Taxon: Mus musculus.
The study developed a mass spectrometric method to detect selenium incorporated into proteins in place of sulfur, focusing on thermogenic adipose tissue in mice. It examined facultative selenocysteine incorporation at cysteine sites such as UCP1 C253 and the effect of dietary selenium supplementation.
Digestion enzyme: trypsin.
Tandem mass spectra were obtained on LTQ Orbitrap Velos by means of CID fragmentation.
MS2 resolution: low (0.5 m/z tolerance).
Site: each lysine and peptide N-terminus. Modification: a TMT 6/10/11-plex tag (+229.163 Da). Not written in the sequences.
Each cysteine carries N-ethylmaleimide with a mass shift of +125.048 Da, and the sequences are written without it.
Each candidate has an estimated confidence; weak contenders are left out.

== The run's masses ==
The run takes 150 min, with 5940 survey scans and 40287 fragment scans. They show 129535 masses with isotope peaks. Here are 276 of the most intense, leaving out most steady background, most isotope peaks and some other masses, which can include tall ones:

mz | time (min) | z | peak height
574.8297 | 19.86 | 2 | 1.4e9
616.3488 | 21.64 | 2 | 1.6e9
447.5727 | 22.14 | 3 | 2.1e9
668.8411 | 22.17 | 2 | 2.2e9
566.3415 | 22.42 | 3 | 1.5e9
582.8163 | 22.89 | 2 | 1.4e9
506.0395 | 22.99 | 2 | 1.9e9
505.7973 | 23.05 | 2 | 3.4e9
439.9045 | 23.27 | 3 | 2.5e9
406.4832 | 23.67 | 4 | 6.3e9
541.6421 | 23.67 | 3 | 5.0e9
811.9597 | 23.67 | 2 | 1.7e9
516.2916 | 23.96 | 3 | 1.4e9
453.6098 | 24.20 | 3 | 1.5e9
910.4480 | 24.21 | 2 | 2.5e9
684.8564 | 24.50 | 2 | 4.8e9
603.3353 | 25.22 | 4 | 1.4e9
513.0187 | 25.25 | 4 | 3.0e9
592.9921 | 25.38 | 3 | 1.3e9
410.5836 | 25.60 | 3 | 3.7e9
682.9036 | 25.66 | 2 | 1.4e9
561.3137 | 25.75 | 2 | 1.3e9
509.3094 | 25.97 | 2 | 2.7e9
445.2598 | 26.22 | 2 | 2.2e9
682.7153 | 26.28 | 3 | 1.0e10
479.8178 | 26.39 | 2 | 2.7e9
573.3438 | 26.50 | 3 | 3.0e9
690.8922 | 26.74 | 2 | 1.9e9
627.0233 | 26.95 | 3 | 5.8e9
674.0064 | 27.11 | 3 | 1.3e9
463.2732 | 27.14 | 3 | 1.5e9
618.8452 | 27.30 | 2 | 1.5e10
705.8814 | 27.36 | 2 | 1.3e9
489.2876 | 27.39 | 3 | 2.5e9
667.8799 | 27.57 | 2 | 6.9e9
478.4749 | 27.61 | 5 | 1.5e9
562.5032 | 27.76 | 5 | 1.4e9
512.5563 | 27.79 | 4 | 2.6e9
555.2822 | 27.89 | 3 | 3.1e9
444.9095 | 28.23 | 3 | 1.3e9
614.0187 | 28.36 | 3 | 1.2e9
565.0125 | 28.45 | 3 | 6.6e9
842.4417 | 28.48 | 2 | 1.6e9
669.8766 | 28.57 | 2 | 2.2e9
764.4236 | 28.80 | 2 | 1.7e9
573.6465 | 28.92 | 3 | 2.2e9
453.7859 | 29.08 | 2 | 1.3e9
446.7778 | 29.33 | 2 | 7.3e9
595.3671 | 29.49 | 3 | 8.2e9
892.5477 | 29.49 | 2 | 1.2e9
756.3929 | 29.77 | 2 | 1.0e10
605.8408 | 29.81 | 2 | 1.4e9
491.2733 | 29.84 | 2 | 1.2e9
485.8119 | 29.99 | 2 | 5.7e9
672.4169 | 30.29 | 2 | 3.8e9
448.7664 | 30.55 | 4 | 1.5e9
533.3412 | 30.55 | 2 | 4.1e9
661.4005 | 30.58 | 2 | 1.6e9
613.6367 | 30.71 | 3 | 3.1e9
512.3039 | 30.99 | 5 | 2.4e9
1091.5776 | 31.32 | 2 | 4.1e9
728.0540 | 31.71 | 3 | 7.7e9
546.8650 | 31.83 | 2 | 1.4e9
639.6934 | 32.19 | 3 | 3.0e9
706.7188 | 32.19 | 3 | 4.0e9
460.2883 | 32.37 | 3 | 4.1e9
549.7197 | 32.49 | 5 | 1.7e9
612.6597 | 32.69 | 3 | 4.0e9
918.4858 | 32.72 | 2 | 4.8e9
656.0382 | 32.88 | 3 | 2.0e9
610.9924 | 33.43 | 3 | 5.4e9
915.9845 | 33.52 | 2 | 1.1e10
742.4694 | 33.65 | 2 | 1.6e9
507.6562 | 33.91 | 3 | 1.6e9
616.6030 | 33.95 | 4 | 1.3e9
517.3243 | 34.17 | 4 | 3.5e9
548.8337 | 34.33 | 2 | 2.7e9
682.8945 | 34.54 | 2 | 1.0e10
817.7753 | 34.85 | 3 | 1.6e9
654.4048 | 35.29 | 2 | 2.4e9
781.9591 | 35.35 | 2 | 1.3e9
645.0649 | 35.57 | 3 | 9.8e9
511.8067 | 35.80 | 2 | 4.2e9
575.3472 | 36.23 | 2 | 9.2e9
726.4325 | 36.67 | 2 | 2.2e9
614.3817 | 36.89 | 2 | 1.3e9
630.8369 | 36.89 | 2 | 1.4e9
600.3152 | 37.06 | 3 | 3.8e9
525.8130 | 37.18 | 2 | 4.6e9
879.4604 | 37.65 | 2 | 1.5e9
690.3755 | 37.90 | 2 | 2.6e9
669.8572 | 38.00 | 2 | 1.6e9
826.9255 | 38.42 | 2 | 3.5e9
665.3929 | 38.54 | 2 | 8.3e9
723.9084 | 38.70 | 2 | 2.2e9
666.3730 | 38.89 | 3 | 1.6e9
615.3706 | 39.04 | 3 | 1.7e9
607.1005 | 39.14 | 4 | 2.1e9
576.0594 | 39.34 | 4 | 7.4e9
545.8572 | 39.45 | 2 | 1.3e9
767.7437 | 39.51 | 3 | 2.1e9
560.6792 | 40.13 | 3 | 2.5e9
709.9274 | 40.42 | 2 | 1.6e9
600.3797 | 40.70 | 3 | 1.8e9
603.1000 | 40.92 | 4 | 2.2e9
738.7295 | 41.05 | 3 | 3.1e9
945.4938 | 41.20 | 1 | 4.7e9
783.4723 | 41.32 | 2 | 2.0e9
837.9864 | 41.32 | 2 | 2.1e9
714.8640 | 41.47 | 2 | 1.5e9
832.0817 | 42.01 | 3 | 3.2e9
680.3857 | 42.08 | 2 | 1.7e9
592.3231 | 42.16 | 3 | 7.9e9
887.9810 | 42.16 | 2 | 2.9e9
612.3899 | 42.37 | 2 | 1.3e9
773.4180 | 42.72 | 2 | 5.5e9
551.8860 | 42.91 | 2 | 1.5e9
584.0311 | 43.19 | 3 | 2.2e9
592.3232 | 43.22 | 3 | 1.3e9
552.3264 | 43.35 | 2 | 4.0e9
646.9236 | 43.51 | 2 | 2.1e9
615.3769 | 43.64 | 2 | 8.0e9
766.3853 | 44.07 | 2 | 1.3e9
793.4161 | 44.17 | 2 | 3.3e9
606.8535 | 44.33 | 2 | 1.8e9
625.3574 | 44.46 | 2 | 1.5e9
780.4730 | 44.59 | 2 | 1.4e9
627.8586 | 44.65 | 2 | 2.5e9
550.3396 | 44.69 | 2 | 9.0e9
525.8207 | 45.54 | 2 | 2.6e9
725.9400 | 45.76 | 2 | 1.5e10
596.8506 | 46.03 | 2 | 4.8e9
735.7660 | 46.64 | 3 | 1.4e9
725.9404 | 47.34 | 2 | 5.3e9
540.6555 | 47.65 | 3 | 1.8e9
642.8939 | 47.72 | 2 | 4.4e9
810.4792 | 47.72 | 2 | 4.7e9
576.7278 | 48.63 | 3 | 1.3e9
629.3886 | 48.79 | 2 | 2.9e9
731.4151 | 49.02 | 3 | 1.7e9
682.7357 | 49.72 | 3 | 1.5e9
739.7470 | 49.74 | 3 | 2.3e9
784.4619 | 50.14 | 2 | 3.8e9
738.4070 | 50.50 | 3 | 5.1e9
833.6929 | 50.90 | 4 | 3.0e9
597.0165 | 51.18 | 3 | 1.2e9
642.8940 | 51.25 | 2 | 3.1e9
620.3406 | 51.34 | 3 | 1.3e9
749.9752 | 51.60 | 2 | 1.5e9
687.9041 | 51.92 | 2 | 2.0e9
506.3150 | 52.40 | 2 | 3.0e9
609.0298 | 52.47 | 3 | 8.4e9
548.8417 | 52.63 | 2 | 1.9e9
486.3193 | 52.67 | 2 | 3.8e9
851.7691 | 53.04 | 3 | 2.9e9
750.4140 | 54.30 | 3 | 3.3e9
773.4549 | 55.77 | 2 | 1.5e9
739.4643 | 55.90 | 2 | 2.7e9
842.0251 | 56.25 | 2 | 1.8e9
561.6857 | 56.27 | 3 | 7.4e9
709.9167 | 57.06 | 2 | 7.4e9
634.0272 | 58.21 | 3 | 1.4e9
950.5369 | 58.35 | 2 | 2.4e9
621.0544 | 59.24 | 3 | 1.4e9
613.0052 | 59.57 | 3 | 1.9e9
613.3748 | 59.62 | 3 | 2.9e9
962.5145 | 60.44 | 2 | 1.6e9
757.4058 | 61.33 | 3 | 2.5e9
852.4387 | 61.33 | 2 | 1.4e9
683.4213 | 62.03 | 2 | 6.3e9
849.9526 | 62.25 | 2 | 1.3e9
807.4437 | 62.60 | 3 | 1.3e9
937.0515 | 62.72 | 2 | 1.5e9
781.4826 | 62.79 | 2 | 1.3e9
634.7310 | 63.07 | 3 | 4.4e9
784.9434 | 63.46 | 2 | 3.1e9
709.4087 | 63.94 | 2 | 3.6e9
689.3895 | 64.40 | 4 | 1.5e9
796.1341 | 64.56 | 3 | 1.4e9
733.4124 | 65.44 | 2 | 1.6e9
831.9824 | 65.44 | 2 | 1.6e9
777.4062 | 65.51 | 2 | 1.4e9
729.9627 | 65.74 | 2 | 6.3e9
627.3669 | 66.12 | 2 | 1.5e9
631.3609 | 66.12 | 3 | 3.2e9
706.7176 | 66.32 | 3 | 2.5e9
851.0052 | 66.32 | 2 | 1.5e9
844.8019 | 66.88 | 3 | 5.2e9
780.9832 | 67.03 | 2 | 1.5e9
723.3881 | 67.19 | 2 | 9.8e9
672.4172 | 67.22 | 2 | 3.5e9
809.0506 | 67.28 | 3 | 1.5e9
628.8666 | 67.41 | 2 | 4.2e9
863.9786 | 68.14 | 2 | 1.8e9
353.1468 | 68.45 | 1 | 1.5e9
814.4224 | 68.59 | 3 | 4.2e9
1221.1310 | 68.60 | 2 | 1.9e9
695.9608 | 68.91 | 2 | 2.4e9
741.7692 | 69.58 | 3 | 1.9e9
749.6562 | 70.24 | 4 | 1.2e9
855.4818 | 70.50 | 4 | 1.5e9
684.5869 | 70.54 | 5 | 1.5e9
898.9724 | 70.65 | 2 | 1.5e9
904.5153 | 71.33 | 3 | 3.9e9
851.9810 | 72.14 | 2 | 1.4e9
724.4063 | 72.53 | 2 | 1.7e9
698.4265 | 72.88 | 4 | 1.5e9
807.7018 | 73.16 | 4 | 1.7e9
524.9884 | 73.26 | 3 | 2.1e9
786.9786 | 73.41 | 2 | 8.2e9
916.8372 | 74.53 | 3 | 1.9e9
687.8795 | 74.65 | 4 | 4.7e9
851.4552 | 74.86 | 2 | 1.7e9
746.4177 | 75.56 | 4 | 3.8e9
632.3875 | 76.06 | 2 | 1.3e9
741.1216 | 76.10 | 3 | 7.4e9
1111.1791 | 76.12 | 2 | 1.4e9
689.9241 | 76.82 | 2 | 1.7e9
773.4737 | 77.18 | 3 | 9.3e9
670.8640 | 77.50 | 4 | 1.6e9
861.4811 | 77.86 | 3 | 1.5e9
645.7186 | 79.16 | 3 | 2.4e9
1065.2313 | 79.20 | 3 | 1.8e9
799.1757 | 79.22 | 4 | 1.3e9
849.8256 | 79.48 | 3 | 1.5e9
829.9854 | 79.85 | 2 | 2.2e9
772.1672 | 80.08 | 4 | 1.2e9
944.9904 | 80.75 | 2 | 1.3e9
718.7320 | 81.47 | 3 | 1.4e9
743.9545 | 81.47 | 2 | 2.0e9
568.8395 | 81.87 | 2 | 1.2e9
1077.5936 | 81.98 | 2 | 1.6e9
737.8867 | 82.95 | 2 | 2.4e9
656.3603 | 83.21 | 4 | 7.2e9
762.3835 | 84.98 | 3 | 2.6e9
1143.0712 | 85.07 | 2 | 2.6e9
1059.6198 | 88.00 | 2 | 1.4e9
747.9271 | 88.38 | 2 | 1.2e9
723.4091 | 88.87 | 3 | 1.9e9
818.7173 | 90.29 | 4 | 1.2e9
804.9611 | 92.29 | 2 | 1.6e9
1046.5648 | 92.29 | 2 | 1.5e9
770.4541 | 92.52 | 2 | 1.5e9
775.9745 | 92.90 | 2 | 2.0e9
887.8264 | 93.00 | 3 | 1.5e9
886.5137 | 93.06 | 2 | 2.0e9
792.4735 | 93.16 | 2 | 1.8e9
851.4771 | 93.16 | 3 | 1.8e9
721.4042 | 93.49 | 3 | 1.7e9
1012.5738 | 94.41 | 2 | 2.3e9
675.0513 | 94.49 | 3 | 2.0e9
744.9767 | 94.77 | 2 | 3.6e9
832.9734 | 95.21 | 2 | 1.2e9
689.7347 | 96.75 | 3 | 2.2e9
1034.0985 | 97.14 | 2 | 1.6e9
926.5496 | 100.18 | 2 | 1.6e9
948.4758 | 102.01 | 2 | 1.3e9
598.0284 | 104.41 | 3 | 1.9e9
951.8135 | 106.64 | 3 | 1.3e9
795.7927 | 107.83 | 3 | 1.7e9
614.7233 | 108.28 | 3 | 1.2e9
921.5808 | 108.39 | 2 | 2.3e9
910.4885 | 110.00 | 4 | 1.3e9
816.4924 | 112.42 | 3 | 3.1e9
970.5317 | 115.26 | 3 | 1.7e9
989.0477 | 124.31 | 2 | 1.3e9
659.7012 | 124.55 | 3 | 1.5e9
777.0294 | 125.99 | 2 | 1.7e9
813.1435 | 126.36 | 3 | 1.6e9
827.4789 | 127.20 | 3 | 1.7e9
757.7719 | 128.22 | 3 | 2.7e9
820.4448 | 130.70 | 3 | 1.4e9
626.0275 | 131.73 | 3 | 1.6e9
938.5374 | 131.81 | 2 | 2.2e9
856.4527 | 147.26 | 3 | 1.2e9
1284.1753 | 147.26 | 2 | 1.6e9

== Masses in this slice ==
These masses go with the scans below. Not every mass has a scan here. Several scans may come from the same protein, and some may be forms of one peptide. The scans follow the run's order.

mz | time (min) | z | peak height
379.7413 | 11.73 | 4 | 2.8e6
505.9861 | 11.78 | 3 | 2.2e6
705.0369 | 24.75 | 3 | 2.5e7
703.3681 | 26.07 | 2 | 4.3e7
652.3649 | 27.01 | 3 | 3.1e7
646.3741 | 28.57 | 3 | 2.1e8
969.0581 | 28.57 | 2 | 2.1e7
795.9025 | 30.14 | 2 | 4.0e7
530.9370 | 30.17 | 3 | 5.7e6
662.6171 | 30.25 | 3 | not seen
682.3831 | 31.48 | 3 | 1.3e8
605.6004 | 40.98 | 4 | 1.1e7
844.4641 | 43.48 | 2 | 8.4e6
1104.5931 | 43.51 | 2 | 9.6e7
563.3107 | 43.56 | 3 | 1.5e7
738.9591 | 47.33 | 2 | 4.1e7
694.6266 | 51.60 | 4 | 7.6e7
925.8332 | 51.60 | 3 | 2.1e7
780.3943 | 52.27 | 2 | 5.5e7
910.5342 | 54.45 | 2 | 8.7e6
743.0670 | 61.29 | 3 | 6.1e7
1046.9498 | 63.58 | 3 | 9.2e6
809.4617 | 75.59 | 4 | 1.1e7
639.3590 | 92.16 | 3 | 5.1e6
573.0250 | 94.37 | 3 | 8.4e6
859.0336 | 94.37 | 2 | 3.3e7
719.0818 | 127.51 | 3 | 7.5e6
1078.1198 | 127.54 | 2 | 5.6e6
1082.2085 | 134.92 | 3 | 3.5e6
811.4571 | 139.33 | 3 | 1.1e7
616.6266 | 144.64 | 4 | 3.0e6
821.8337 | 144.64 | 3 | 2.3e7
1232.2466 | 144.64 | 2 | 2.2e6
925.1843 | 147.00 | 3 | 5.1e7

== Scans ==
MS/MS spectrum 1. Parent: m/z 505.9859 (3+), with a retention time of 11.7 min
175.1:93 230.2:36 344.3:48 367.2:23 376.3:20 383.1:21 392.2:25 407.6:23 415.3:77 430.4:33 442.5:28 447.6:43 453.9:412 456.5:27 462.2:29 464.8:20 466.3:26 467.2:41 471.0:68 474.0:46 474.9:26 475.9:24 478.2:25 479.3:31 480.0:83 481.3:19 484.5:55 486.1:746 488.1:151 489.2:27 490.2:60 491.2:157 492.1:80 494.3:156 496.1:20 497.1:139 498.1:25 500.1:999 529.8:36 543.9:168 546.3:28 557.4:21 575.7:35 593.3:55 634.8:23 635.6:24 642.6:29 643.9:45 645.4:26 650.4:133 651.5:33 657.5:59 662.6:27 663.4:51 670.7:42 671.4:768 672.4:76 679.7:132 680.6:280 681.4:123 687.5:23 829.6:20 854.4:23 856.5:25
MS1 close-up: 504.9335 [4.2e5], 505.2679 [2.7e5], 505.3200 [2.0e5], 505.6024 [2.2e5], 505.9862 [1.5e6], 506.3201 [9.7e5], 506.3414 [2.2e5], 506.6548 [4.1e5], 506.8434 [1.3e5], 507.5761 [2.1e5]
Annotation: 175.1 [y1]; 430.4 [y3]; 687.5 [y5]; 344.3 [y5^2]; 829.6 [b3]; 543.9 [b5^2]; 671.4 [b7^2]; 500.1 [prec-18^3]
Leading candidate: LKEQEVRR (90%)
Protein: NADH dehydrogenase [ubiquinone] 1 beta subcomplex subunit 5, mitochondrial (Ndufb5, Q9CQH3)

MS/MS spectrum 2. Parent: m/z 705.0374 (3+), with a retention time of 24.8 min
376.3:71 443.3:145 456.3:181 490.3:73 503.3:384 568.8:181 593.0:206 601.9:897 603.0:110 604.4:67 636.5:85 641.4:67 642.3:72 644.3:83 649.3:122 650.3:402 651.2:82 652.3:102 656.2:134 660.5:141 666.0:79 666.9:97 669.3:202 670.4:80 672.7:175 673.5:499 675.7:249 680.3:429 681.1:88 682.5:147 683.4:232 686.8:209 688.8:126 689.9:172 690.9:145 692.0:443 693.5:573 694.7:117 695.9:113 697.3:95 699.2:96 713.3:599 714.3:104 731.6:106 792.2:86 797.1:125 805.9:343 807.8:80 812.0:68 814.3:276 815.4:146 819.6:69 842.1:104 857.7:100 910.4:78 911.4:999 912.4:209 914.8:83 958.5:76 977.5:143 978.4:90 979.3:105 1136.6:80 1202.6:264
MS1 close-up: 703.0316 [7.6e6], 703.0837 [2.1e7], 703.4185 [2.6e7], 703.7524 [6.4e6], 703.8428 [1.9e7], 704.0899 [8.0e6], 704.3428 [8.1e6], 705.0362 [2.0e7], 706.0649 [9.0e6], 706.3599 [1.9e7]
Annotation: 503.3 [y5]; 713.3 [y7]; 814.3 [y8]; 977.5 [y9]; 1202.6 [y11]; 601.9 [y11^2]; 666.0 [y12^2]; 443.3 [b3]; 669.3 [b5]; 911.4 [b7]; 1136.6 [b9]; 568.8 [b9^2]; 650.3 [b10^2]; 805.9 [b13^2]; 692.0 [b11-18^2]; 797.1 [b13-18^2]; 699.2 [prec-18^3]; 670.4 [b5 isotope]; 714.3 [y7 isotope]; 815.4 [y8 isotope]; 912.4 [b7 isotope]; 978.4 [y9 isotope]
Leading candidate: AAAPENQPQYTPLPSGSR (90%)
Protein: Leucine-rich melanocyte differentiation-associated protein (Lrmda, Q9D9B4)

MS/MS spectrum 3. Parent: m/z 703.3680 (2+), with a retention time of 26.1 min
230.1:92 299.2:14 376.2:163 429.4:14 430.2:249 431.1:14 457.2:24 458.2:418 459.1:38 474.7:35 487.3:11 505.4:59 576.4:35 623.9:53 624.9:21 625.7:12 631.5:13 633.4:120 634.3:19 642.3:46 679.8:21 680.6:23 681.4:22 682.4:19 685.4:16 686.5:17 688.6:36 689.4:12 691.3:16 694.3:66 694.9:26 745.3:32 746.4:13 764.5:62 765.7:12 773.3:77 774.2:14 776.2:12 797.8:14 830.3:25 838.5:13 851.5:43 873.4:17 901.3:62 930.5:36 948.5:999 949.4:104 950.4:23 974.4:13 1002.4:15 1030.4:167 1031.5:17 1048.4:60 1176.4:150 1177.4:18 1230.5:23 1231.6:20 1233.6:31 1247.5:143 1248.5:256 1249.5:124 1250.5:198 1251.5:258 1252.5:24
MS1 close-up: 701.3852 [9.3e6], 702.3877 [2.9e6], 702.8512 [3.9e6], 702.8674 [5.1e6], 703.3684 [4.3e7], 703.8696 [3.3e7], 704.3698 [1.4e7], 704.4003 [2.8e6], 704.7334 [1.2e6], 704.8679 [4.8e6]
Annotation: 376.2 [y1]; 505.4 [y2]; 576.4 [y3]; 633.4 [y4]; 764.5 [y5]; 851.5 [y6]; 948.5 [y7]; 474.7 [y7^2]; 458.2 [b1]; 642.3 [b3]; 773.3 [b4]; 830.3 [b5]; 901.3 [b6]; 1030.4 [b7]; 930.5 [y7-18]; 430.2 [a1]; 745.3 [a4]; 694.3 [prec-18^2]; 459.1 [b1 isotope]; 634.3 [y4 isotope]; 774.2 [b4 isotope]; 949.4 [y7 isotope]; 1031.5 [b7 isotope]
Leading candidate: CPSMGAEK (99%)
Protein: Glycylpeptide N-tetradecanoyltransferase 1 (Nmt1, O70310)

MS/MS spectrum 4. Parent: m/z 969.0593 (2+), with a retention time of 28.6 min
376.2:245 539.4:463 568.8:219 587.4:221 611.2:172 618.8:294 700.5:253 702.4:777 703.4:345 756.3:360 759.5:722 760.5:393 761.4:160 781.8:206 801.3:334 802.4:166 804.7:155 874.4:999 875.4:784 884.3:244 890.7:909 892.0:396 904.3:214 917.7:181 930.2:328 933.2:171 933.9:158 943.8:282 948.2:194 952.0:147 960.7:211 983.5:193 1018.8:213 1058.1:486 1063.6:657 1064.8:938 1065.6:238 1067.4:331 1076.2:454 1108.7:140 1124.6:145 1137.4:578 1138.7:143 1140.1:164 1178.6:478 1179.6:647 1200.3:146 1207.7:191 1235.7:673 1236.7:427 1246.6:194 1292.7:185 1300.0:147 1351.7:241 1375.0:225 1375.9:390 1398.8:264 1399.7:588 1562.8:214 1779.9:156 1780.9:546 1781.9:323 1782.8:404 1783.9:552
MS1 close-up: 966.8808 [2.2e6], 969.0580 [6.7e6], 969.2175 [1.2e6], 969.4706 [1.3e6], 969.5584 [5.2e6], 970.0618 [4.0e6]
Annotation: 376.2 [y1]; 539.4 [y2]; 702.4 [y3]; 801.3 [y4]; 1063.6 [y6]; 1178.6 [y7]; 587.4 [b1]; 759.5 [b3]; 874.4 [b4]; 568.8 [b6^2]; 1235.7 [b7]; 1398.8 [b8]; 1108.7 [a6]; 1207.7 [a7]; 703.4 [y3 isotope]; 760.5 [b3 isotope]; 802.4 [y4 isotope]; 1236.7 [b7 isotope]
Leading candidate: KGDDVYVYYK (99%)
Protein: Transport and Golgi organization protein 1 homolog (Mia3, Q8BI84)

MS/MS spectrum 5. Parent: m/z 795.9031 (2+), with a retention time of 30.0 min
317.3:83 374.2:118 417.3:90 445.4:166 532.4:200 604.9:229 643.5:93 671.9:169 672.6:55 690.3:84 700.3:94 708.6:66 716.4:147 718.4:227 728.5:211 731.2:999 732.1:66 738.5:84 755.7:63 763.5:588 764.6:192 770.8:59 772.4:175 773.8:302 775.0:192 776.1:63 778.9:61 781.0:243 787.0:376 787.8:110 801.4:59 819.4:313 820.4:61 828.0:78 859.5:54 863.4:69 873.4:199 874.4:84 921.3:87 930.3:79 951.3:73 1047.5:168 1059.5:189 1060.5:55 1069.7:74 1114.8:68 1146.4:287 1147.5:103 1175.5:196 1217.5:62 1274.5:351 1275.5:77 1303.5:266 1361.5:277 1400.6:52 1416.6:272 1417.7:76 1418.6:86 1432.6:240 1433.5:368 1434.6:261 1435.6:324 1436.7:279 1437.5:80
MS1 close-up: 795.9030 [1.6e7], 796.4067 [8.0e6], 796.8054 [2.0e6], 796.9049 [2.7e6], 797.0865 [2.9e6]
Annotation: 772.4 [y5]; 873.4 [y6]; 1059.5 [y7]; 1146.4 [y8]; 1217.5 [y9]; 1274.5 [y10]; 317.3 [b1]; 374.2 [b2]; 445.4 [b3]; 532.4 [b4]; 718.4 [b5]; 819.4 [b6]; 1047.5 [b7]; 1175.5 [b8]; 1303.5 [b9]; 1416.6 [b10]; 700.3 [b5-18]; 801.4 [b6-18]; 417.3 [a3]; 690.3 [a5]; 787.0 [prec-18^2]; 820.4 [b6 isotope]; 874.4 [y6 isotope]; 1060.5 [y7 isotope]; 1147.5 [y8 isotope]; 1275.5 [y10 isotope]; 1417.7 [b10 isotope]
Leading candidate: SGASWTCQQLR (99%)
Protein: Large ribosomal subunit protein uL29m (Mrpl47, Q8K2Y7)

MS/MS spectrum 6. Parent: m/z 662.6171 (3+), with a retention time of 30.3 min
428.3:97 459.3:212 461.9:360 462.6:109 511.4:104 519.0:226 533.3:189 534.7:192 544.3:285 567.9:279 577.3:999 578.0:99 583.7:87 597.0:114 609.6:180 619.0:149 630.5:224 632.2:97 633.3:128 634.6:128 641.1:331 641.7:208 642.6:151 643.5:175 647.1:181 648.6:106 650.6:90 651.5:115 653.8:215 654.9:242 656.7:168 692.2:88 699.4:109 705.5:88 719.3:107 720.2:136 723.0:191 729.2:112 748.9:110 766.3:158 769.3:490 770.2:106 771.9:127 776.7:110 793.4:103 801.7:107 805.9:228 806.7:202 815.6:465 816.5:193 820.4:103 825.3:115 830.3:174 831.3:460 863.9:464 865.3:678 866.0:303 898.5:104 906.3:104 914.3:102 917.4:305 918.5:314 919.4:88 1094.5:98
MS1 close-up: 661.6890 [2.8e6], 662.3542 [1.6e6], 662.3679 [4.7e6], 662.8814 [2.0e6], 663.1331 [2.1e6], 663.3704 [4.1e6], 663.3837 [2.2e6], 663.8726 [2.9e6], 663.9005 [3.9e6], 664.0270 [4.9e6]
Annotation: nothing assigned
Leading candidate: unidentified

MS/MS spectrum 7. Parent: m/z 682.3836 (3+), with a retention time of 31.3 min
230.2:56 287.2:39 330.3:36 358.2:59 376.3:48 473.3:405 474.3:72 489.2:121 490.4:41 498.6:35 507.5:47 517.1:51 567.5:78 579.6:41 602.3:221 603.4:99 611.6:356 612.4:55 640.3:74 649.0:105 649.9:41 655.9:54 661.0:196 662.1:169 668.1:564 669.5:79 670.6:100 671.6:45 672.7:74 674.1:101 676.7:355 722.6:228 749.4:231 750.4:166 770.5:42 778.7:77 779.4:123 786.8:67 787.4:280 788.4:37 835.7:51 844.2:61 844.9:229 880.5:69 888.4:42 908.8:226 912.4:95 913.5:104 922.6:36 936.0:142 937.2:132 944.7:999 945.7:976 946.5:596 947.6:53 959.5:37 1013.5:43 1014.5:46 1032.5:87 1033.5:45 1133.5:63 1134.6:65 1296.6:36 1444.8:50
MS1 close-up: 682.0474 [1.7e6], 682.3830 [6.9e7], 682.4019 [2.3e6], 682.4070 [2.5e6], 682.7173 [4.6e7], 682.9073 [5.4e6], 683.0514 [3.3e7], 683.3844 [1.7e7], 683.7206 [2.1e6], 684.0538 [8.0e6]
Annotation: 376.3 [y1]; 473.3 [y2]; 787.4 [y5]; 888.4 [y6]; 1032.5 [y8]; 1133.5 [y9]; 567.5 [y9^2]; 1296.6 [y10]; 649.0 [y10^2]; 722.6 [y11^2]; 844.9 [y13^2]; 287.2 [b1]; 489.2 [b3]; 602.3 [b4]; 749.4 [b5]; 912.4 [b6]; 1013.5 [b7]; 507.5 [b7^2]; 786.8 [b13^2]; 669.5 [y4-17]; 676.7 [prec-18^3]; 474.3 [y2 isotope]; 490.4 [b3 isotope]; 603.4 [b4 isotope]; 788.4 [y5 isotope]; 1033.5 [y8 isotope]
Leading candidate: GAMIFYTSGTTGRPK (99%)
Protein: Malonate--CoA ligase ACSF3, mitochondrial (Acsf3, Q3URE1)

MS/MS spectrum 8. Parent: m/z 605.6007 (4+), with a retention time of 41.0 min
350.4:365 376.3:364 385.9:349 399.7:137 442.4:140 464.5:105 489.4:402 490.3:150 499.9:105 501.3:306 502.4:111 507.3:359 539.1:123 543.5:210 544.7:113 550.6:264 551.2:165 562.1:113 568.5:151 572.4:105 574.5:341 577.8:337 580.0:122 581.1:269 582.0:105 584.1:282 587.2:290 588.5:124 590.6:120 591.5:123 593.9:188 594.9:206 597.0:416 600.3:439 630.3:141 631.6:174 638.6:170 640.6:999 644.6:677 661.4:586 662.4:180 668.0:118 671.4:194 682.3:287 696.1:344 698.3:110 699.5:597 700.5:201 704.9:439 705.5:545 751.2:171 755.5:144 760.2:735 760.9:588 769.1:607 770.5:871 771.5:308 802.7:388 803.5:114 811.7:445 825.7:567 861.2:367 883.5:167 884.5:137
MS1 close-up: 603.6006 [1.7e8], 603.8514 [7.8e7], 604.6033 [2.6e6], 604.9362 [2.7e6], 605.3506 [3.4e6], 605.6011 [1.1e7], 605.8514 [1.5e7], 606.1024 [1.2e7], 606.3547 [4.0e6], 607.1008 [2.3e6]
Annotation: 376.3 [y1]; 489.4 [y2]; 661.4 [y4]; 499.9 [y7^2]; 704.9 [y11^2]; 769.1 [y12^2]; 825.7 [y13^2]; 861.2 [y14^2]; 501.3 [b3]; 600.3 [b4]; 699.5 [b5]; 770.5 [b6]; 883.5 [b7]; 668.0 [b11^2]; 811.7 [b14^2]; 572.4 [a4]; 671.4 [a5]; 640.6 [y10^2 or y16^3]; 490.3 [y2 isotope]; 502.4 [b3 isotope]; 662.4 [y4 isotope]; 700.5 [b5 isotope]; 771.5 [b6 isotope]
Leading candidate: VTAVVALQEGHSLSHGDLK (99%)
Protein: Malonate--CoA ligase ACSF3, mitochondrial (Acsf3, Q3URE1)

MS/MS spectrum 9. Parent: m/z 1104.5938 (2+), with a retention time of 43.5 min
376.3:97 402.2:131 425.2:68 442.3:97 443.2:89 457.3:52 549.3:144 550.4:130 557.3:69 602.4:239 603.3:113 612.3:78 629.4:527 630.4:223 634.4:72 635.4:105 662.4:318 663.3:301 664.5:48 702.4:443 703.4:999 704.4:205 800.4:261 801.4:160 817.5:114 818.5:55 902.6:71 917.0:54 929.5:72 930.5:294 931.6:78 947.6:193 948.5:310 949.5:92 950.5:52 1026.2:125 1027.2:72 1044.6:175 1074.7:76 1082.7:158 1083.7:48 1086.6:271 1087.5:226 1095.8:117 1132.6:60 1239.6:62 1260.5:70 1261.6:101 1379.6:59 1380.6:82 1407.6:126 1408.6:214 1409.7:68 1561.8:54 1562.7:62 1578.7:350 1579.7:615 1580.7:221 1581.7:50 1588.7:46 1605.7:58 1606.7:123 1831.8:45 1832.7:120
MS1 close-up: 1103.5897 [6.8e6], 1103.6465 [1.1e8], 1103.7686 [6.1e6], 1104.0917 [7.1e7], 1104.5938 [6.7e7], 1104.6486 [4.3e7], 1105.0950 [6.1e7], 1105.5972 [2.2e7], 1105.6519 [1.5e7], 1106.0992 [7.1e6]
Annotation: 376.3 [y1]; 602.4 [y3]; 703.4 [y4]; 800.4 [y5]; 947.6 [y6]; 1578.7 [y11]; 457.3 [b2]; 629.4 [b4]; 1132.6 [b8]; 1260.5 [b9]; 1407.6 [b10]; 1605.7 [b12]; 1831.8 [b14]; 929.5 [y6-18]; 930.5 [y6-17]; 1561.8 [y11-17]; 612.3 [b4-17]; 1588.7 [b12-17]; 1379.6 [a10]; 603.3 [y3 isotope]; 630.4 [b4 isotope]; 704.4 [y4 isotope]; 801.4 [y5 isotope]; 931.6 [y6-17 isotope]; 1562.7 [y11-17 isotope]
Leading candidate: ARGDGPWYQFPTPEK selected as M+1 (98%)
Protein: NADH dehydrogenase [ubiquinone] 1 beta subcomplex subunit 5, mitochondrial (Ndufb5, Q9CQH3)

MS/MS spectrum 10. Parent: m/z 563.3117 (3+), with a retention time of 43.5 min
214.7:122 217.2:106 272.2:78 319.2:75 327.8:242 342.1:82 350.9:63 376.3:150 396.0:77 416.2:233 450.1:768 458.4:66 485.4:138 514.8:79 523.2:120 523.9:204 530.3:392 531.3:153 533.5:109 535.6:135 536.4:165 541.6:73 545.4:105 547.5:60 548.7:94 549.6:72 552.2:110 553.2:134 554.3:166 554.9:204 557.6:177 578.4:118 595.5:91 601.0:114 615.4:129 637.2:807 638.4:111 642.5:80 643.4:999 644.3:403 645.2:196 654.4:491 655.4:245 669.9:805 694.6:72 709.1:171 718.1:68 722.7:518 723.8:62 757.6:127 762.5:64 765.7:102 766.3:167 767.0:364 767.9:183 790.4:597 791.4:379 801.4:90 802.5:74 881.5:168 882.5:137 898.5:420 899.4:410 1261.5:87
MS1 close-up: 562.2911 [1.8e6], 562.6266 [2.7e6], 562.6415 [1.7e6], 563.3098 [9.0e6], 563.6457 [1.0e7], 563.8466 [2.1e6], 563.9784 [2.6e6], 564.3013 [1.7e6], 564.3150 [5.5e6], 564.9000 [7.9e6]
Annotation: 272.2 [y2]; 214.7 [y3^2]; 654.4 [y5]; 327.8 [y5^2]; 801.4 [y6]; 898.5 [y7]; 450.1 [y7^2]; 523.2 [y8^2]; 637.2 [y10^2]; 694.6 [y11^2]; 416.2 [b2]; 530.3 [b3]; 643.4 [b4]; 790.4 [b5]; 396.0 [b5^2]; 709.1 [b10^2]; 757.6 [b11^2]; 881.5 [y7-17]; 615.4 [a4]; 762.5 [a5]; 531.3 [b3 isotope]; 644.3 [b4 isotope]; 655.4 [y5 isotope]; 791.4 [b5 isotope]
Leading candidate: ADNIFPFPERPR (99%)
Protein: Cytoplasmic polyadenylation element-binding protein 4 (Cpeb4, Q7TN98)

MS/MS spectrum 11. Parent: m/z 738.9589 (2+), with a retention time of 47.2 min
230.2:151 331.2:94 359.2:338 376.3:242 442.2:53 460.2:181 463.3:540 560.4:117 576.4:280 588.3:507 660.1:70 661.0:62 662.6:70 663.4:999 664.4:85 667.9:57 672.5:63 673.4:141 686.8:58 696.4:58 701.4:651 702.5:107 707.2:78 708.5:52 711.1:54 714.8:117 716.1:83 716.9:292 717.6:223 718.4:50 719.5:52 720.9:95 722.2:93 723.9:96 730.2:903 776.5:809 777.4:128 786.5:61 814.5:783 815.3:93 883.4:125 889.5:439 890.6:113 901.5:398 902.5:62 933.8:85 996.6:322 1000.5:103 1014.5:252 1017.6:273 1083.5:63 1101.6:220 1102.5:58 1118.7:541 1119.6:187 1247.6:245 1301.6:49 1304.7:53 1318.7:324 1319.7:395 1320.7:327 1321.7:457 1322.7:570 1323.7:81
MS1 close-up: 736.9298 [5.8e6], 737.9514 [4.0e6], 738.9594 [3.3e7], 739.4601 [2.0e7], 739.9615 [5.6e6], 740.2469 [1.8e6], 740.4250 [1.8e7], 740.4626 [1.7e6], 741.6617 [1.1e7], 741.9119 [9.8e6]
Annotation: 376.3 [y1]; 463.3 [y2]; 576.4 [y3]; 663.4 [y4]; 776.5 [y5]; 889.5 [y6]; 1017.6 [y7]; 1118.7 [y8]; 359.2 [b1]; 460.2 [b2]; 588.3 [b3]; 701.4 [b4]; 814.5 [b5]; 901.5 [b6]; 1014.5 [b7]; 1101.6 [b8]; 1000.5 [y7-17]; 442.2 [b2-18]; 883.4 [b6-18]; 996.6 [b7-18]; 1083.5 [b8-18]; 331.2 [a1]; 560.4 [a3]; 673.4 [a4]; 786.5 [a5]; 730.2 [prec-18^2]; 664.4 [y4 isotope]; 702.5 [b4 isotope]; 777.4 [y5 isotope]; 815.3 [b5 isotope]; 890.6 [y6 isotope]; 902.5 [b6 isotope]; 1102.5 [b8 isotope]; 1119.6 [y8 isotope]
Leading candidate: ETQLLSLSK (99%)
Protein: TATA element modulatory factor (Tmf1, B9EKI3)

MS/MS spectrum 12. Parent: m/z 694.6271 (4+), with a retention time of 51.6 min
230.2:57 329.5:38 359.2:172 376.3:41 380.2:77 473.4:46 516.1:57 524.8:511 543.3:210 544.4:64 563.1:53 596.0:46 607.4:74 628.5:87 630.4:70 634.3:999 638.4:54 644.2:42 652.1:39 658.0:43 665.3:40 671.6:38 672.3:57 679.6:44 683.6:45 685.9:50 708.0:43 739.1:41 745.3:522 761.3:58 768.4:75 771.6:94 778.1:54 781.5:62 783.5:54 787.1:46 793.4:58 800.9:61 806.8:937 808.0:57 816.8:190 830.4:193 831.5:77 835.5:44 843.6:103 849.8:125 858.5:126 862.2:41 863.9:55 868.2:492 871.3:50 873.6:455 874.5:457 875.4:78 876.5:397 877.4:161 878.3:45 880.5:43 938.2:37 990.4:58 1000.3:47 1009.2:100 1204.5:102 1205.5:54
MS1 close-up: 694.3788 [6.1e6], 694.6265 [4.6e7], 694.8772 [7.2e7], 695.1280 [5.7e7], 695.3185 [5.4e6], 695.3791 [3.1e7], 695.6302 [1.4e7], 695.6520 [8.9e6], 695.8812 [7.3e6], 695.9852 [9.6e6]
Annotation: 359.2 [y3]; 524.8 [y11^3]; 634.3 [y14^3]; 745.3 [y17^3]; 816.8 [y19^3]; 543.3 [b3]; 630.4 [b4]; 761.3 [b5]; 876.5 [b6]; 990.4 [b7]; 1204.5 [b9]; 781.5 [b10^2]; 880.5 [b12^2]; 1009.2 [b14^2]; 806.8 [b17^3]; 830.4 [b18^3]; 868.2 [b19^3]; 858.5 [b6-18]; 544.4 [b3 isotope]; 877.4 [b6 isotope]; 1205.5 [b9 isotope]
Leading candidate: VVDSMDNVDKVVQEREDALR (99%)
Protein: Large ribosomal subunit protein uL29m (Mrpl47, Q8K2Y7)

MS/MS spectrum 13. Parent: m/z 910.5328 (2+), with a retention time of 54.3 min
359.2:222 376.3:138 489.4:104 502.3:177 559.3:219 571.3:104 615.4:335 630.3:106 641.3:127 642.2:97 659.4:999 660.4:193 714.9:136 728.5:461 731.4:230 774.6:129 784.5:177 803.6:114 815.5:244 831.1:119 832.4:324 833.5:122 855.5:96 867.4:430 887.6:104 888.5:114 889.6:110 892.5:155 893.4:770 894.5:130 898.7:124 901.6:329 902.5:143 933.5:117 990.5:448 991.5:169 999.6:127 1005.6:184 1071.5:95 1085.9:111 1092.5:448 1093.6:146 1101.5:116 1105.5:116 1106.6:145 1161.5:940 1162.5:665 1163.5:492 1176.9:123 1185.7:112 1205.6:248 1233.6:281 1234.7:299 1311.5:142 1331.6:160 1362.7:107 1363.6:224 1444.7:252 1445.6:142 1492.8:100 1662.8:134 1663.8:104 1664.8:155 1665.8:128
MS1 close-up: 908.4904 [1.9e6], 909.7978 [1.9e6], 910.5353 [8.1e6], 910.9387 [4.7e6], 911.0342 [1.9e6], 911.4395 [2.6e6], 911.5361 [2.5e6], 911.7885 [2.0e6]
Annotation: 376.3 [y1]; 489.4 [y2]; 659.4 [y4]; 1005.6 [y8]; 1092.5 [y9]; 1205.6 [y10]; 502.3 [b3]; 615.4 [b4]; 728.5 [b5]; 815.5 [b6]; 1161.5 [b10]; 1331.6 [b12]; 1444.7 [b13]; 359.2 [y1-17]; 901.6 [prec-18^2]; 660.4 [y4 isotope]; 1093.6 [y9 isotope]; 1162.5 [b10 isotope]; 1445.6 [b13 isotope]
Leading candidate: GSQLLSSGSDGLLK (99%)
Protein: Transducin beta-like protein 3 (Tbl3, Q8C4J7)

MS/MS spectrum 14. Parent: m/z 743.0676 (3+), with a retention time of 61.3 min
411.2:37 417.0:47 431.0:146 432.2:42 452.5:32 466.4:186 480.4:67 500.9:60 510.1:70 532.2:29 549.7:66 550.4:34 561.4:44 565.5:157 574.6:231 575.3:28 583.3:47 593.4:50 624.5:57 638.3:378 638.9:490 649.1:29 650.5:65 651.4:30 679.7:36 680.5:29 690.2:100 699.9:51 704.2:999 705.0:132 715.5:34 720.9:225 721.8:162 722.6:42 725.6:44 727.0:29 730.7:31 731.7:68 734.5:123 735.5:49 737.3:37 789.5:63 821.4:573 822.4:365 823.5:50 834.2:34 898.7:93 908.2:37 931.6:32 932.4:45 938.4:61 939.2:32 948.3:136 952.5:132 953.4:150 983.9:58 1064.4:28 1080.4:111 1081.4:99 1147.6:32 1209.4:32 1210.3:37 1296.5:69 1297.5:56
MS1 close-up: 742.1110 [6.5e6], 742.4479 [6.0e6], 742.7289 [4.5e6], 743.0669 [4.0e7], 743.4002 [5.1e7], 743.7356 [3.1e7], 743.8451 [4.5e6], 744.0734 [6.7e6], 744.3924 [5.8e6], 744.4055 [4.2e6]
Annotation: 561.4 [y5]; 821.4 [y7]; 952.5 [y8]; 1080.4 [y9]; 1209.4 [y10]; 1296.5 [y11]; 789.5 [y14^2]; 480.4 [b2]; 593.4 [b3]; 650.5 [b4]; 431.0 [b6^2]; 931.6 [b7]; 466.4 [b7^2]; 1147.6 [b9]; 574.6 [b9^2]; 638.3 [b10^2]; 704.2 [b11^2]; 898.7 [b14^2]; 948.3 [b15^2]; 565.5 [b9-18^2 or a3]; 651.4 [b4 isotope]; 822.4 [y7 isotope]; 1297.5 [y11 isotope]
Leading candidate: LHIGPLASEQMPYEVASR (99%)
Protein: Transmembrane protein 106A (Tmem106a, Q8VC04)

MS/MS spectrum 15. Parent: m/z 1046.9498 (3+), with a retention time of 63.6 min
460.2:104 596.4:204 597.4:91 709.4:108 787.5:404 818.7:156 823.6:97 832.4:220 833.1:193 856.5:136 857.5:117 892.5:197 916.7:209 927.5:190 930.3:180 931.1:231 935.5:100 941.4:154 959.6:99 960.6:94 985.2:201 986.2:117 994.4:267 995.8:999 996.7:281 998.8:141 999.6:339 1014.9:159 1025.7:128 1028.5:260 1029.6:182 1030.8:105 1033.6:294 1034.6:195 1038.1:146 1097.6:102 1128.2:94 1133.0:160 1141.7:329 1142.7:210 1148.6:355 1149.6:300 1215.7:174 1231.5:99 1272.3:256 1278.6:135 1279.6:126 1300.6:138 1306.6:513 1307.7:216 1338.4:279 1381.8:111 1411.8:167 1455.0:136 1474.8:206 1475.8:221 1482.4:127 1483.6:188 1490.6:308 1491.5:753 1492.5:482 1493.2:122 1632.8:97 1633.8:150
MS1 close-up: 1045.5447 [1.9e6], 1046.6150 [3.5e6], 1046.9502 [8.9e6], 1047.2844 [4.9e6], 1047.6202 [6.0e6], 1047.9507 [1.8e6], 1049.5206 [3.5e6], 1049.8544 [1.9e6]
Annotation: 596.4 [y3]; 709.4 [y4]; 856.5 [y5]; 927.5 [y6]; 1028.5 [y7]; 1474.8 [y11]; 916.7 [y12^2]; 995.8 [y14^2]; 1411.8 [y19^2]; 941.4 [y19^3]; 1033.6 [b5]; 1148.6 [b6]; 1306.6 [b8]; 832.4 [b9^2]; 1215.7 [b16^2]; 1381.8 [b19^2]; 460.2 [y10^3 or b4^2]; 1141.7 [y8 or b15^2]; 1278.6 [y9 or a8]; 597.4 [y3 isotope]; 1029.6 [y7 isotope]; 1034.6 [b5 isotope]; 1149.6 [b6 isotope]; 1307.7 [b8 isotope]; 1475.8 [y11 isotope]
Leading candidate: SFPKDDASKPVHLTAFLGYK selected as M+1 (99%)
Protein: Large ribosomal subunit protein uL3 (Rpl3, P27659)

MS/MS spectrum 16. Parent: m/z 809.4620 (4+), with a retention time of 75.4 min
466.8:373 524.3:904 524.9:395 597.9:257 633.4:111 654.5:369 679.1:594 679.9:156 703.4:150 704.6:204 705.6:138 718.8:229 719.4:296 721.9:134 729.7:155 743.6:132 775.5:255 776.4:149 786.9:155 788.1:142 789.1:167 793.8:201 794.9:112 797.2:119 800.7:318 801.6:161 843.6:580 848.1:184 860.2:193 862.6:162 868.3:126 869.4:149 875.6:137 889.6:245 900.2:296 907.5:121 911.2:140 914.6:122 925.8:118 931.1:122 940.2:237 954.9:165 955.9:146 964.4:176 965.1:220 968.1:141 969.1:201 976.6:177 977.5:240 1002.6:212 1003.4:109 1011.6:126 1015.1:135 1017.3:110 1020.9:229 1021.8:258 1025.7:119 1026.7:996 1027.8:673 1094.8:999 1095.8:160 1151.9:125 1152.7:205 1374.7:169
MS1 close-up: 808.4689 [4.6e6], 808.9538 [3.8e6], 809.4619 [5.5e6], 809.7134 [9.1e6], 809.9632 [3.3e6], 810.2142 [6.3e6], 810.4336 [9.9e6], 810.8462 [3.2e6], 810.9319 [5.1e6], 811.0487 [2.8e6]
Annotation: 633.4 [y3]; 679.1 [y8^2]; 729.7 [y9^2]; 843.6 [y10^2]; 900.2 [y11^2]; 964.4 [y12^2]; 1094.8 [y14^2]; 969.1 [y18^3]; 466.8 [b4^2]; 524.3 [b5^2]; 597.9 [b6^2]; 654.5 [b7^2]; 775.5 [b9^2]; 889.6 [b10^2]; 940.2 [b11^2]; 1017.3 [b13^2]; 914.6 [b4-18]; 931.1 [b11-18^2]
Leading candidate: TEKDDFIELCTPGVIKQEK (99%)
Protein: Glucocorticoid receptor (Nr3c1, P06537)

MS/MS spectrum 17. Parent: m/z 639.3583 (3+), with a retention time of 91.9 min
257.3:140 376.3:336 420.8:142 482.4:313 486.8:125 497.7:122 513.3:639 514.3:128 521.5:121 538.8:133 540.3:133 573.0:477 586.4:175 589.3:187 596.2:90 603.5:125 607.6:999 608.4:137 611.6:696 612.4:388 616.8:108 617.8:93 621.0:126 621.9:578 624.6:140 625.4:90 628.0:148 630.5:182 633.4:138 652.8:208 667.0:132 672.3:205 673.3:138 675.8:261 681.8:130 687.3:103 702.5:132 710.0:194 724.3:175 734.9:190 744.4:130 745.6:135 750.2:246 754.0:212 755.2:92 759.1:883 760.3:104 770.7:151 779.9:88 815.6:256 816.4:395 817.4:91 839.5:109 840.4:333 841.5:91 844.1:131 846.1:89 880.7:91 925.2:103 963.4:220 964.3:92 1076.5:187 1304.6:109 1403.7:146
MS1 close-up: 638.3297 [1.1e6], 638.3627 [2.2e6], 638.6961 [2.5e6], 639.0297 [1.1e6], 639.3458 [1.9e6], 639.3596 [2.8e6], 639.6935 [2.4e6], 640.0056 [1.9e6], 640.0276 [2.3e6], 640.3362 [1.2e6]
Annotation: 376.3 [y1]; 513.3 [y2]; 257.3 [y2^2]; 612.4 [y3]; 840.4 [y4]; 420.8 [y4^2]; 607.6 [y7^2]; 589.3 [b3]; 816.4 [b5]; 963.4 [b6]; 482.4 [b6^2]; 1076.5 [b7]; 538.8 [b7^2]; 1304.6 [b8]; 652.8 [b8^2]; 1403.7 [b9]; 770.7 [b10^2]; 702.5 [b9^2 or b4]; 633.4 [prec-18^3]; 514.3 [y2 isotope]; 817.4 [b5 isotope]; 841.5 [y4 isotope]; 964.3 [b6 isotope]
Leading candidate: MVEINFLCVHK (99%)
Protein: Glycylpeptide N-tetradecanoyltransferase 1 (Nmt1, O70310) (or a close relative)

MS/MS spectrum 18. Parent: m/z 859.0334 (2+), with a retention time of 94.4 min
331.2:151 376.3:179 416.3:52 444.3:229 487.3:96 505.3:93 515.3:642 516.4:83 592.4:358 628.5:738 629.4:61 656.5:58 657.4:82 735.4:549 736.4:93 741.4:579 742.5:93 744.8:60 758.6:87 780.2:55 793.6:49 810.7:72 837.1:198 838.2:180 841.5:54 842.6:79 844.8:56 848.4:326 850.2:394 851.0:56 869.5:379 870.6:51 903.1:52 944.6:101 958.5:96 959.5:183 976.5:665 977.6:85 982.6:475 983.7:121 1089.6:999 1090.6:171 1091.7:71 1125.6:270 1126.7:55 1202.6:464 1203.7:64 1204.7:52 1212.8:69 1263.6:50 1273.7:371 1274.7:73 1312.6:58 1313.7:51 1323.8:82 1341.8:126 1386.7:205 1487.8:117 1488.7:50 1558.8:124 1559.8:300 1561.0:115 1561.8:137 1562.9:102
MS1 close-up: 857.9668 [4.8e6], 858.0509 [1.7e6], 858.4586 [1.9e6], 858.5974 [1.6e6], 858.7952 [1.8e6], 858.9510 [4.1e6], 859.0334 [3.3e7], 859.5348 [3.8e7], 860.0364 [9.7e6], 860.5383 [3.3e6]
Annotation: 376.3 [y1]; 505.3 [y2]; 592.4 [y3]; 735.4 [y4]; 848.4 [y5]; 976.5 [y6]; 1089.6 [y7]; 1202.6 [y8]; 1273.7 [y9]; 1386.7 [y10]; 331.2 [b1]; 444.3 [b2]; 515.3 [b3]; 628.5 [b4]; 741.4 [b5]; 869.5 [b6]; 982.6 [b7]; 1125.6 [b8]; 1212.8 [b9]; 1341.8 [b10]; 958.5 [y6-18]; 959.5 [y6-17]; 1323.8 [b10-18]; 416.3 [a2]; 487.3 [a3]; 841.5 [a6]; 850.2 [prec-18^2]; 516.4 [b3 isotope]; 629.4 [b4 isotope]; 736.4 [y4 isotope]; 742.5 [b5 isotope]; 870.6 [b6 isotope]; 977.6 [y6 isotope]; 983.7 [b7 isotope]; 1090.6 [y7 isotope]; 1126.7 [b8 isotope]; 1203.7 [y8 isotope]; 1274.7 [y9 isotope]
Leading candidate: TLAILQIE[Methyl]SEK (90%)
Protein: NADH dehydrogenase [ubiquinone] 1 beta subcomplex subunit 5, mitochondrial (Ndufb5, Q9CQH3)

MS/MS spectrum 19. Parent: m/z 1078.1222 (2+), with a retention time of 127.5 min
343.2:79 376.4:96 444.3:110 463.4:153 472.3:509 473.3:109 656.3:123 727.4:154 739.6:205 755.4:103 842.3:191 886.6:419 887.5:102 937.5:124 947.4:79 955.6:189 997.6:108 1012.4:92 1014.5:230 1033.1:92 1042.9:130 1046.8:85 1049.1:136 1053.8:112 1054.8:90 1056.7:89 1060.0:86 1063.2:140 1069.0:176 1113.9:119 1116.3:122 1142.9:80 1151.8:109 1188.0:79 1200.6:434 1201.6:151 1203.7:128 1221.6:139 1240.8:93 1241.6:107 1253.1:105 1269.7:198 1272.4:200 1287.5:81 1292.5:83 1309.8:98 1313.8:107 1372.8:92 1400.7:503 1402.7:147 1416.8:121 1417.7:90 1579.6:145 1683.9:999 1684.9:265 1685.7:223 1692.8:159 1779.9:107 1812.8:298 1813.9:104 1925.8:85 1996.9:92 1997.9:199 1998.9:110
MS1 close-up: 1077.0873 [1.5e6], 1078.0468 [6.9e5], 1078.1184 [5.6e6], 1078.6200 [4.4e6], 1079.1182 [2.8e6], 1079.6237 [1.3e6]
Annotation: 376.4 [y1]; 463.4 [y2]; 739.6 [y4]; 886.6 [y5]; 1014.5 [y6]; 1200.6 [y7]; 1313.8 [y8]; 1400.7 [y9]; 1683.9 [y12]; 1812.8 [y13]; 343.2 [b1]; 472.3 [b2]; 656.3 [b4]; 755.4 [b5]; 842.3 [b6]; 955.6 [b7]; 1269.7 [b9]; 1416.8 [b10]; 1579.6 [b11]; 1692.8 [b12]; 1779.9 [b13]; 997.6 [y6-17]; 937.5 [b7-18]; 444.3 [a2]; 727.4 [a5]; 1069.0 [prec-18^2]; 473.3 [b2 isotope]; 887.5 [y5 isotope]; 1201.6 [y7 isotope]; 1417.7 [b10 isotope]; 1684.9 [y12 isotope]; 1813.9 [y13 isotope]
Leading candidate: IEPSVSLWQFYLSK (99%)
Protein: 3-hydroxy-3-methylglutaryl-coenzyme A reductase (Hmgcr, Q01237)

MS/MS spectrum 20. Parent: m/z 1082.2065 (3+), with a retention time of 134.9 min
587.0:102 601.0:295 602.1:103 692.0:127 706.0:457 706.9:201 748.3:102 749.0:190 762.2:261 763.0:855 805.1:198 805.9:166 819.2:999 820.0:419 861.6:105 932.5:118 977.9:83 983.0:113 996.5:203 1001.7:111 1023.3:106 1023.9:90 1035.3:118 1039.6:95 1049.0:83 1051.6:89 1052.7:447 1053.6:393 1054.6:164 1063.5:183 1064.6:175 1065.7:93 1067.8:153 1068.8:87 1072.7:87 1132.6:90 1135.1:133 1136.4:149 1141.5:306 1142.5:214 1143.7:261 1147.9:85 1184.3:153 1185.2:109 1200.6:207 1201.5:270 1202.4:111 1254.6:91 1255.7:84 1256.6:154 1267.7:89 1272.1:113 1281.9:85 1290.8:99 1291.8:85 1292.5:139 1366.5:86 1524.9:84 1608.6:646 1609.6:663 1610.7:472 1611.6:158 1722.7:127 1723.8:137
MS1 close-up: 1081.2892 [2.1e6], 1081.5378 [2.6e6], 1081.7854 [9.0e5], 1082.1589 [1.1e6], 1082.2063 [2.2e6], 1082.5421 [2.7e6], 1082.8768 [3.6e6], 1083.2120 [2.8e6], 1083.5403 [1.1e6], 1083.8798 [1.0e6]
Annotation: 1141.5 [y8]; 1254.6 [y9]; 1608.6 [y12]; 805.1 [y12^2]; 1023.3 [y16^2]; 1256.6 [y20^2]; 932.5 [b5]; 1063.5 [b6]; 1200.6 [b7]; 601.0 [b7^2]; 706.0 [b9^2]; 819.2 [b11^2]; 1052.7 [b15^2]; 861.6 [y13^2 or b4]; 1142.5 [y8 isotope]; 1255.7 [y9 isotope]; 1609.6 [y12 isotope]
Leading candidate: FCQQAMHPLILPQELPCSVVCQR (99%)
Protein: 8-oxo-dGDP phosphatase NUDT18 (Nudt18, Q3U2V3)

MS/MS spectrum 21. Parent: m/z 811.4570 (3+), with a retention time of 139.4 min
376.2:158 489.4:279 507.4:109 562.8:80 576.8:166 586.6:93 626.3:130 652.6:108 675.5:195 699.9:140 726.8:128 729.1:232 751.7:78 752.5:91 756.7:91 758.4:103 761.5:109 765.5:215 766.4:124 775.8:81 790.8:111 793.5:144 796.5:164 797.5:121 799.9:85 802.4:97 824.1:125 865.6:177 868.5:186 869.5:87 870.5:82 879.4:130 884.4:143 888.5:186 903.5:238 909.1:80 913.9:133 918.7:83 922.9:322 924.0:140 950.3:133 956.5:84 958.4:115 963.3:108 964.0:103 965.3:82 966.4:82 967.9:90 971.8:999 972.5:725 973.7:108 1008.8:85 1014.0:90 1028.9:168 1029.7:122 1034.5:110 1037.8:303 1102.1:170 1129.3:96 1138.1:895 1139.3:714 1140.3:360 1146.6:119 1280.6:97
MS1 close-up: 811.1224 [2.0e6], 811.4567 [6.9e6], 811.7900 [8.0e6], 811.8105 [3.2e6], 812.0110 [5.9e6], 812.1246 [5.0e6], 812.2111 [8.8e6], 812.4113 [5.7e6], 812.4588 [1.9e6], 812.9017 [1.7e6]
Annotation: 376.2 [y1]; 489.4 [y2]; 675.5 [y4]; 903.5 [y5]; 1034.5 [y6]; 1280.6 [y8]; 888.5 [y12^2]; 1037.8 [y15^2]; 576.8 [b8^2]; 626.3 [b9^2]; 699.9 [b10^2]; 765.5 [b11^2]; 922.9 [b13^2]; 972.5 [b14^2]; 796.5 [b5-17]
Leading candidate: ELNARPLEVFMCSVLK (99%)
Protein: Small COPII coat GTPase SAR1B (Sar1b, Q9CQC9)

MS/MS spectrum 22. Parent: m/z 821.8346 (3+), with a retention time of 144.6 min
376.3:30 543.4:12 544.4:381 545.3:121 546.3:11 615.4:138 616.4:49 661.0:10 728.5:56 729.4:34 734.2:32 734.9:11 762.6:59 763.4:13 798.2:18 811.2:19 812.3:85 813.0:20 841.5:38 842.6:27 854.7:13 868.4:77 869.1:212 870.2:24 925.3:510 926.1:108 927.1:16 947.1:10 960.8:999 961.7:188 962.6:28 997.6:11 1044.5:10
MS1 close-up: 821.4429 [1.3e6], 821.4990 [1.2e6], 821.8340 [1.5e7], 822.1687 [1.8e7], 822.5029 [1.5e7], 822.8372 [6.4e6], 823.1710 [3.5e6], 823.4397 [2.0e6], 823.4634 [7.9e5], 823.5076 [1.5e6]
Annotation: 376.3 [y1]; 544.4 [y3]; 615.4 [y4]; 728.5 [y5]; 841.5 [y6]; 734.2 [b11^2]; 762.6 [b12^2]; 812.3 [b13^2]; 868.4 [b14^2]; 925.3 [b15^2]; 960.8 [b16^2]; 545.3 [y3 isotope]; 616.4 [y4 isotope]; 729.4 [y5 isotope]
Leading candidate: ILHALAQDDLFGVILAPAK (90%)
Protein: Solute carrier family 12 member 9 (Slc12a9, Q99MR3)

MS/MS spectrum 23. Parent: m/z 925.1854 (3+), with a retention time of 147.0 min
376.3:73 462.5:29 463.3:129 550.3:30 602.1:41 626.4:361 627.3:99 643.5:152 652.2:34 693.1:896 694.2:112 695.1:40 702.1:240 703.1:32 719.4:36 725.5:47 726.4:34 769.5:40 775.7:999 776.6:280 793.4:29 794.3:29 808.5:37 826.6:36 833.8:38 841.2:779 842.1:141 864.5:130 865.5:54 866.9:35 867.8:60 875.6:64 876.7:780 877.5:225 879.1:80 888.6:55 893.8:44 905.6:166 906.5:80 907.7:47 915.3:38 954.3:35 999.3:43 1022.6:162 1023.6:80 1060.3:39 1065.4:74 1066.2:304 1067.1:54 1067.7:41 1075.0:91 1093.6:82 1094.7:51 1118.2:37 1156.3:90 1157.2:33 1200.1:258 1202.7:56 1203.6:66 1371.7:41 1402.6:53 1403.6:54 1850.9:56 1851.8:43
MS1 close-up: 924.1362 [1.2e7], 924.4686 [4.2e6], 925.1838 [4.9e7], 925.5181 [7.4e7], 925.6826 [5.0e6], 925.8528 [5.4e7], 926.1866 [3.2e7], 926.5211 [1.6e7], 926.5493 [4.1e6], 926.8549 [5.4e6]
Annotation: 376.3 [y1]; 463.3 [y2]; 626.4 [y3]; 725.5 [y4]; 826.6 [y5]; 1022.6 [y7]; 1093.6 [y8]; 1371.7 [y10]; 793.4 [b5]; 864.5 [b6]; 1202.7 [b9]; 652.2 [b10^2]; 702.1 [b11^2]; 775.7 [b12^2]; 841.2 [b13^2]; 876.7 [b14^2]; 1850.9 [b15]; 1075.0 [b18^2]; 1156.3 [b19^2]; 1200.1 [b20^2]; 808.5 [y5-18]; 905.6 [y6-18]; 643.5 [b10-18^2]; 693.1 [b11-18^2]; 627.3 [y3 isotope]; 865.5 [b6 isotope]; 1023.6 [y7 isotope]; 1094.7 [y8 isotope]; 1851.8 [b15 isotope]
Leading candidate: FLSSEAPQITVFMAVPTVYSK (99%)
Protein: Malonate--CoA ligase ACSF3, mitochondrial (Acsf3, Q3URE1)

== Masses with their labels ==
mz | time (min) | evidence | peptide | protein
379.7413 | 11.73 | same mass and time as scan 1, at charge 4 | LKEQEVRR | Ndufb5
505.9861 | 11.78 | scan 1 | LKEQEVRR | Ndufb5
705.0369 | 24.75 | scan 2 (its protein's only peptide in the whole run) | AAAPENQPQYTPLPSGSR | Lrmda (rests on one peptide)
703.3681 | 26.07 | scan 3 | CPSMGAEK | Nmt1
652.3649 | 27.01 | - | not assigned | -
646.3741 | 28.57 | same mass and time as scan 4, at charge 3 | KGDDVYVYYK | Mia3
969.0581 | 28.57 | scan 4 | KGDDVYVYYK | Mia3
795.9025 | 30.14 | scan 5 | SGASWTCQQLR | Mrpl47
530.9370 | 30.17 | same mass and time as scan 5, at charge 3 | SGASWTCQQLR | Mrpl47
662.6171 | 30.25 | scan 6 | not assigned | -
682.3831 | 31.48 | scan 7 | GAMIFYTSGTTGRPK | Acsf3
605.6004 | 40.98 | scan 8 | VTAVVALQEGHSLSHGDLK | Acsf3
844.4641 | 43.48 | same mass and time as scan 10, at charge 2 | ADNIFPFPERPR | Cpeb4
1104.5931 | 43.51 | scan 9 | ARGDGPWYQFPTPEK selected as M+1 | Ndufb5
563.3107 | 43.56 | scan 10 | ADNIFPFPERPR | Cpeb4
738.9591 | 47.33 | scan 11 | ETQLLSLSK | Tmf1
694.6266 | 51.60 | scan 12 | VVDSMDNVDKVVQEREDALR | Mrpl47
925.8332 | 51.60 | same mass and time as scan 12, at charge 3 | VVDSMDNVDKVVQEREDALR | Mrpl47
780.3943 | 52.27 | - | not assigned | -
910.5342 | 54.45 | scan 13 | GSQLLSSGSDGLLK | Tbl3
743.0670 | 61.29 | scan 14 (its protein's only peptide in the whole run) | LHIGPLASEQMPYEVASR | Tmem106a (rests on one peptide)
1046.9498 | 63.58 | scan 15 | SFPKDDASKPVHLTAFLGYK selected as M+1 | Rpl3
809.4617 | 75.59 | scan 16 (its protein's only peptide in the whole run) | TEKDDFIELCTPGVIKQEK | Nr3c1 (rests on one peptide)
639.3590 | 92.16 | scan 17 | MVEINFLCVHK | Nmt1 (or a close relative)
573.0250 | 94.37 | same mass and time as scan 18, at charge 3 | TLAILQIE[Methyl]SEK | Ndufb5
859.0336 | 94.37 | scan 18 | TLAILQIE[Methyl]SEK | Ndufb5
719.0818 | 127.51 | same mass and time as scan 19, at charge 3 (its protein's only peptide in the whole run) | IEPSVSLWQFYLSK | Hmgcr (rests on one peptide)
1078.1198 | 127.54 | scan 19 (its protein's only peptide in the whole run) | IEPSVSLWQFYLSK | Hmgcr (rests on one peptide)
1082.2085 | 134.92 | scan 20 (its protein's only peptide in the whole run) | FCQQAMHPLILPQELPCSVVCQR | Nudt18 (rests on one peptide)
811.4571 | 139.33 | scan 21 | ELNARPLEVFMCSVLK | Sar1b
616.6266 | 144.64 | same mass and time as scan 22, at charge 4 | ILHALAQDDLFGVILAPAK | Slc12a9
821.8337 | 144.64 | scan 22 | ILHALAQDDLFGVILAPAK | Slc12a9
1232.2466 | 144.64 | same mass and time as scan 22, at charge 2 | ILHALAQDDLFGVILAPAK | Slc12a9
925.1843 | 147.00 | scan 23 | FLSSEAPQITVFMAVPTVYSK | Acsf3

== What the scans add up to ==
- Scans 1, 9 and 18: 3 peptides of NADH dehydrogenase [ubiquinone] 1 beta subcomplex subunit 5, mitochondrial (Ndufb5, Q9CQH3). These scans cover residues 136-146, 151-158 and 162-176 of its 189 residues.
- Scans 3 and 17: 2 peptides of Glycylpeptide N-tetradecanoyltransferase 1 (Nmt1, O70310). These scans cover residues 242-252 and 483-490 of its 496 residues. 1 of the peptides could also come from a close relative.
- Scans 5 and 12: 2 peptides of Large ribosomal subunit protein uL29m (Mrpl47, Q8K2Y7). These scans cover residues 83-93 and 137-156 of its 252 residues.
- Scans 7, 8 and 23: 3 peptides of Malonate--CoA ligase ACSF3, mitochondrial (Acsf3, Q3URE1). These scans cover residues 196-210, 279-299 and 514-532 of its 583 residues.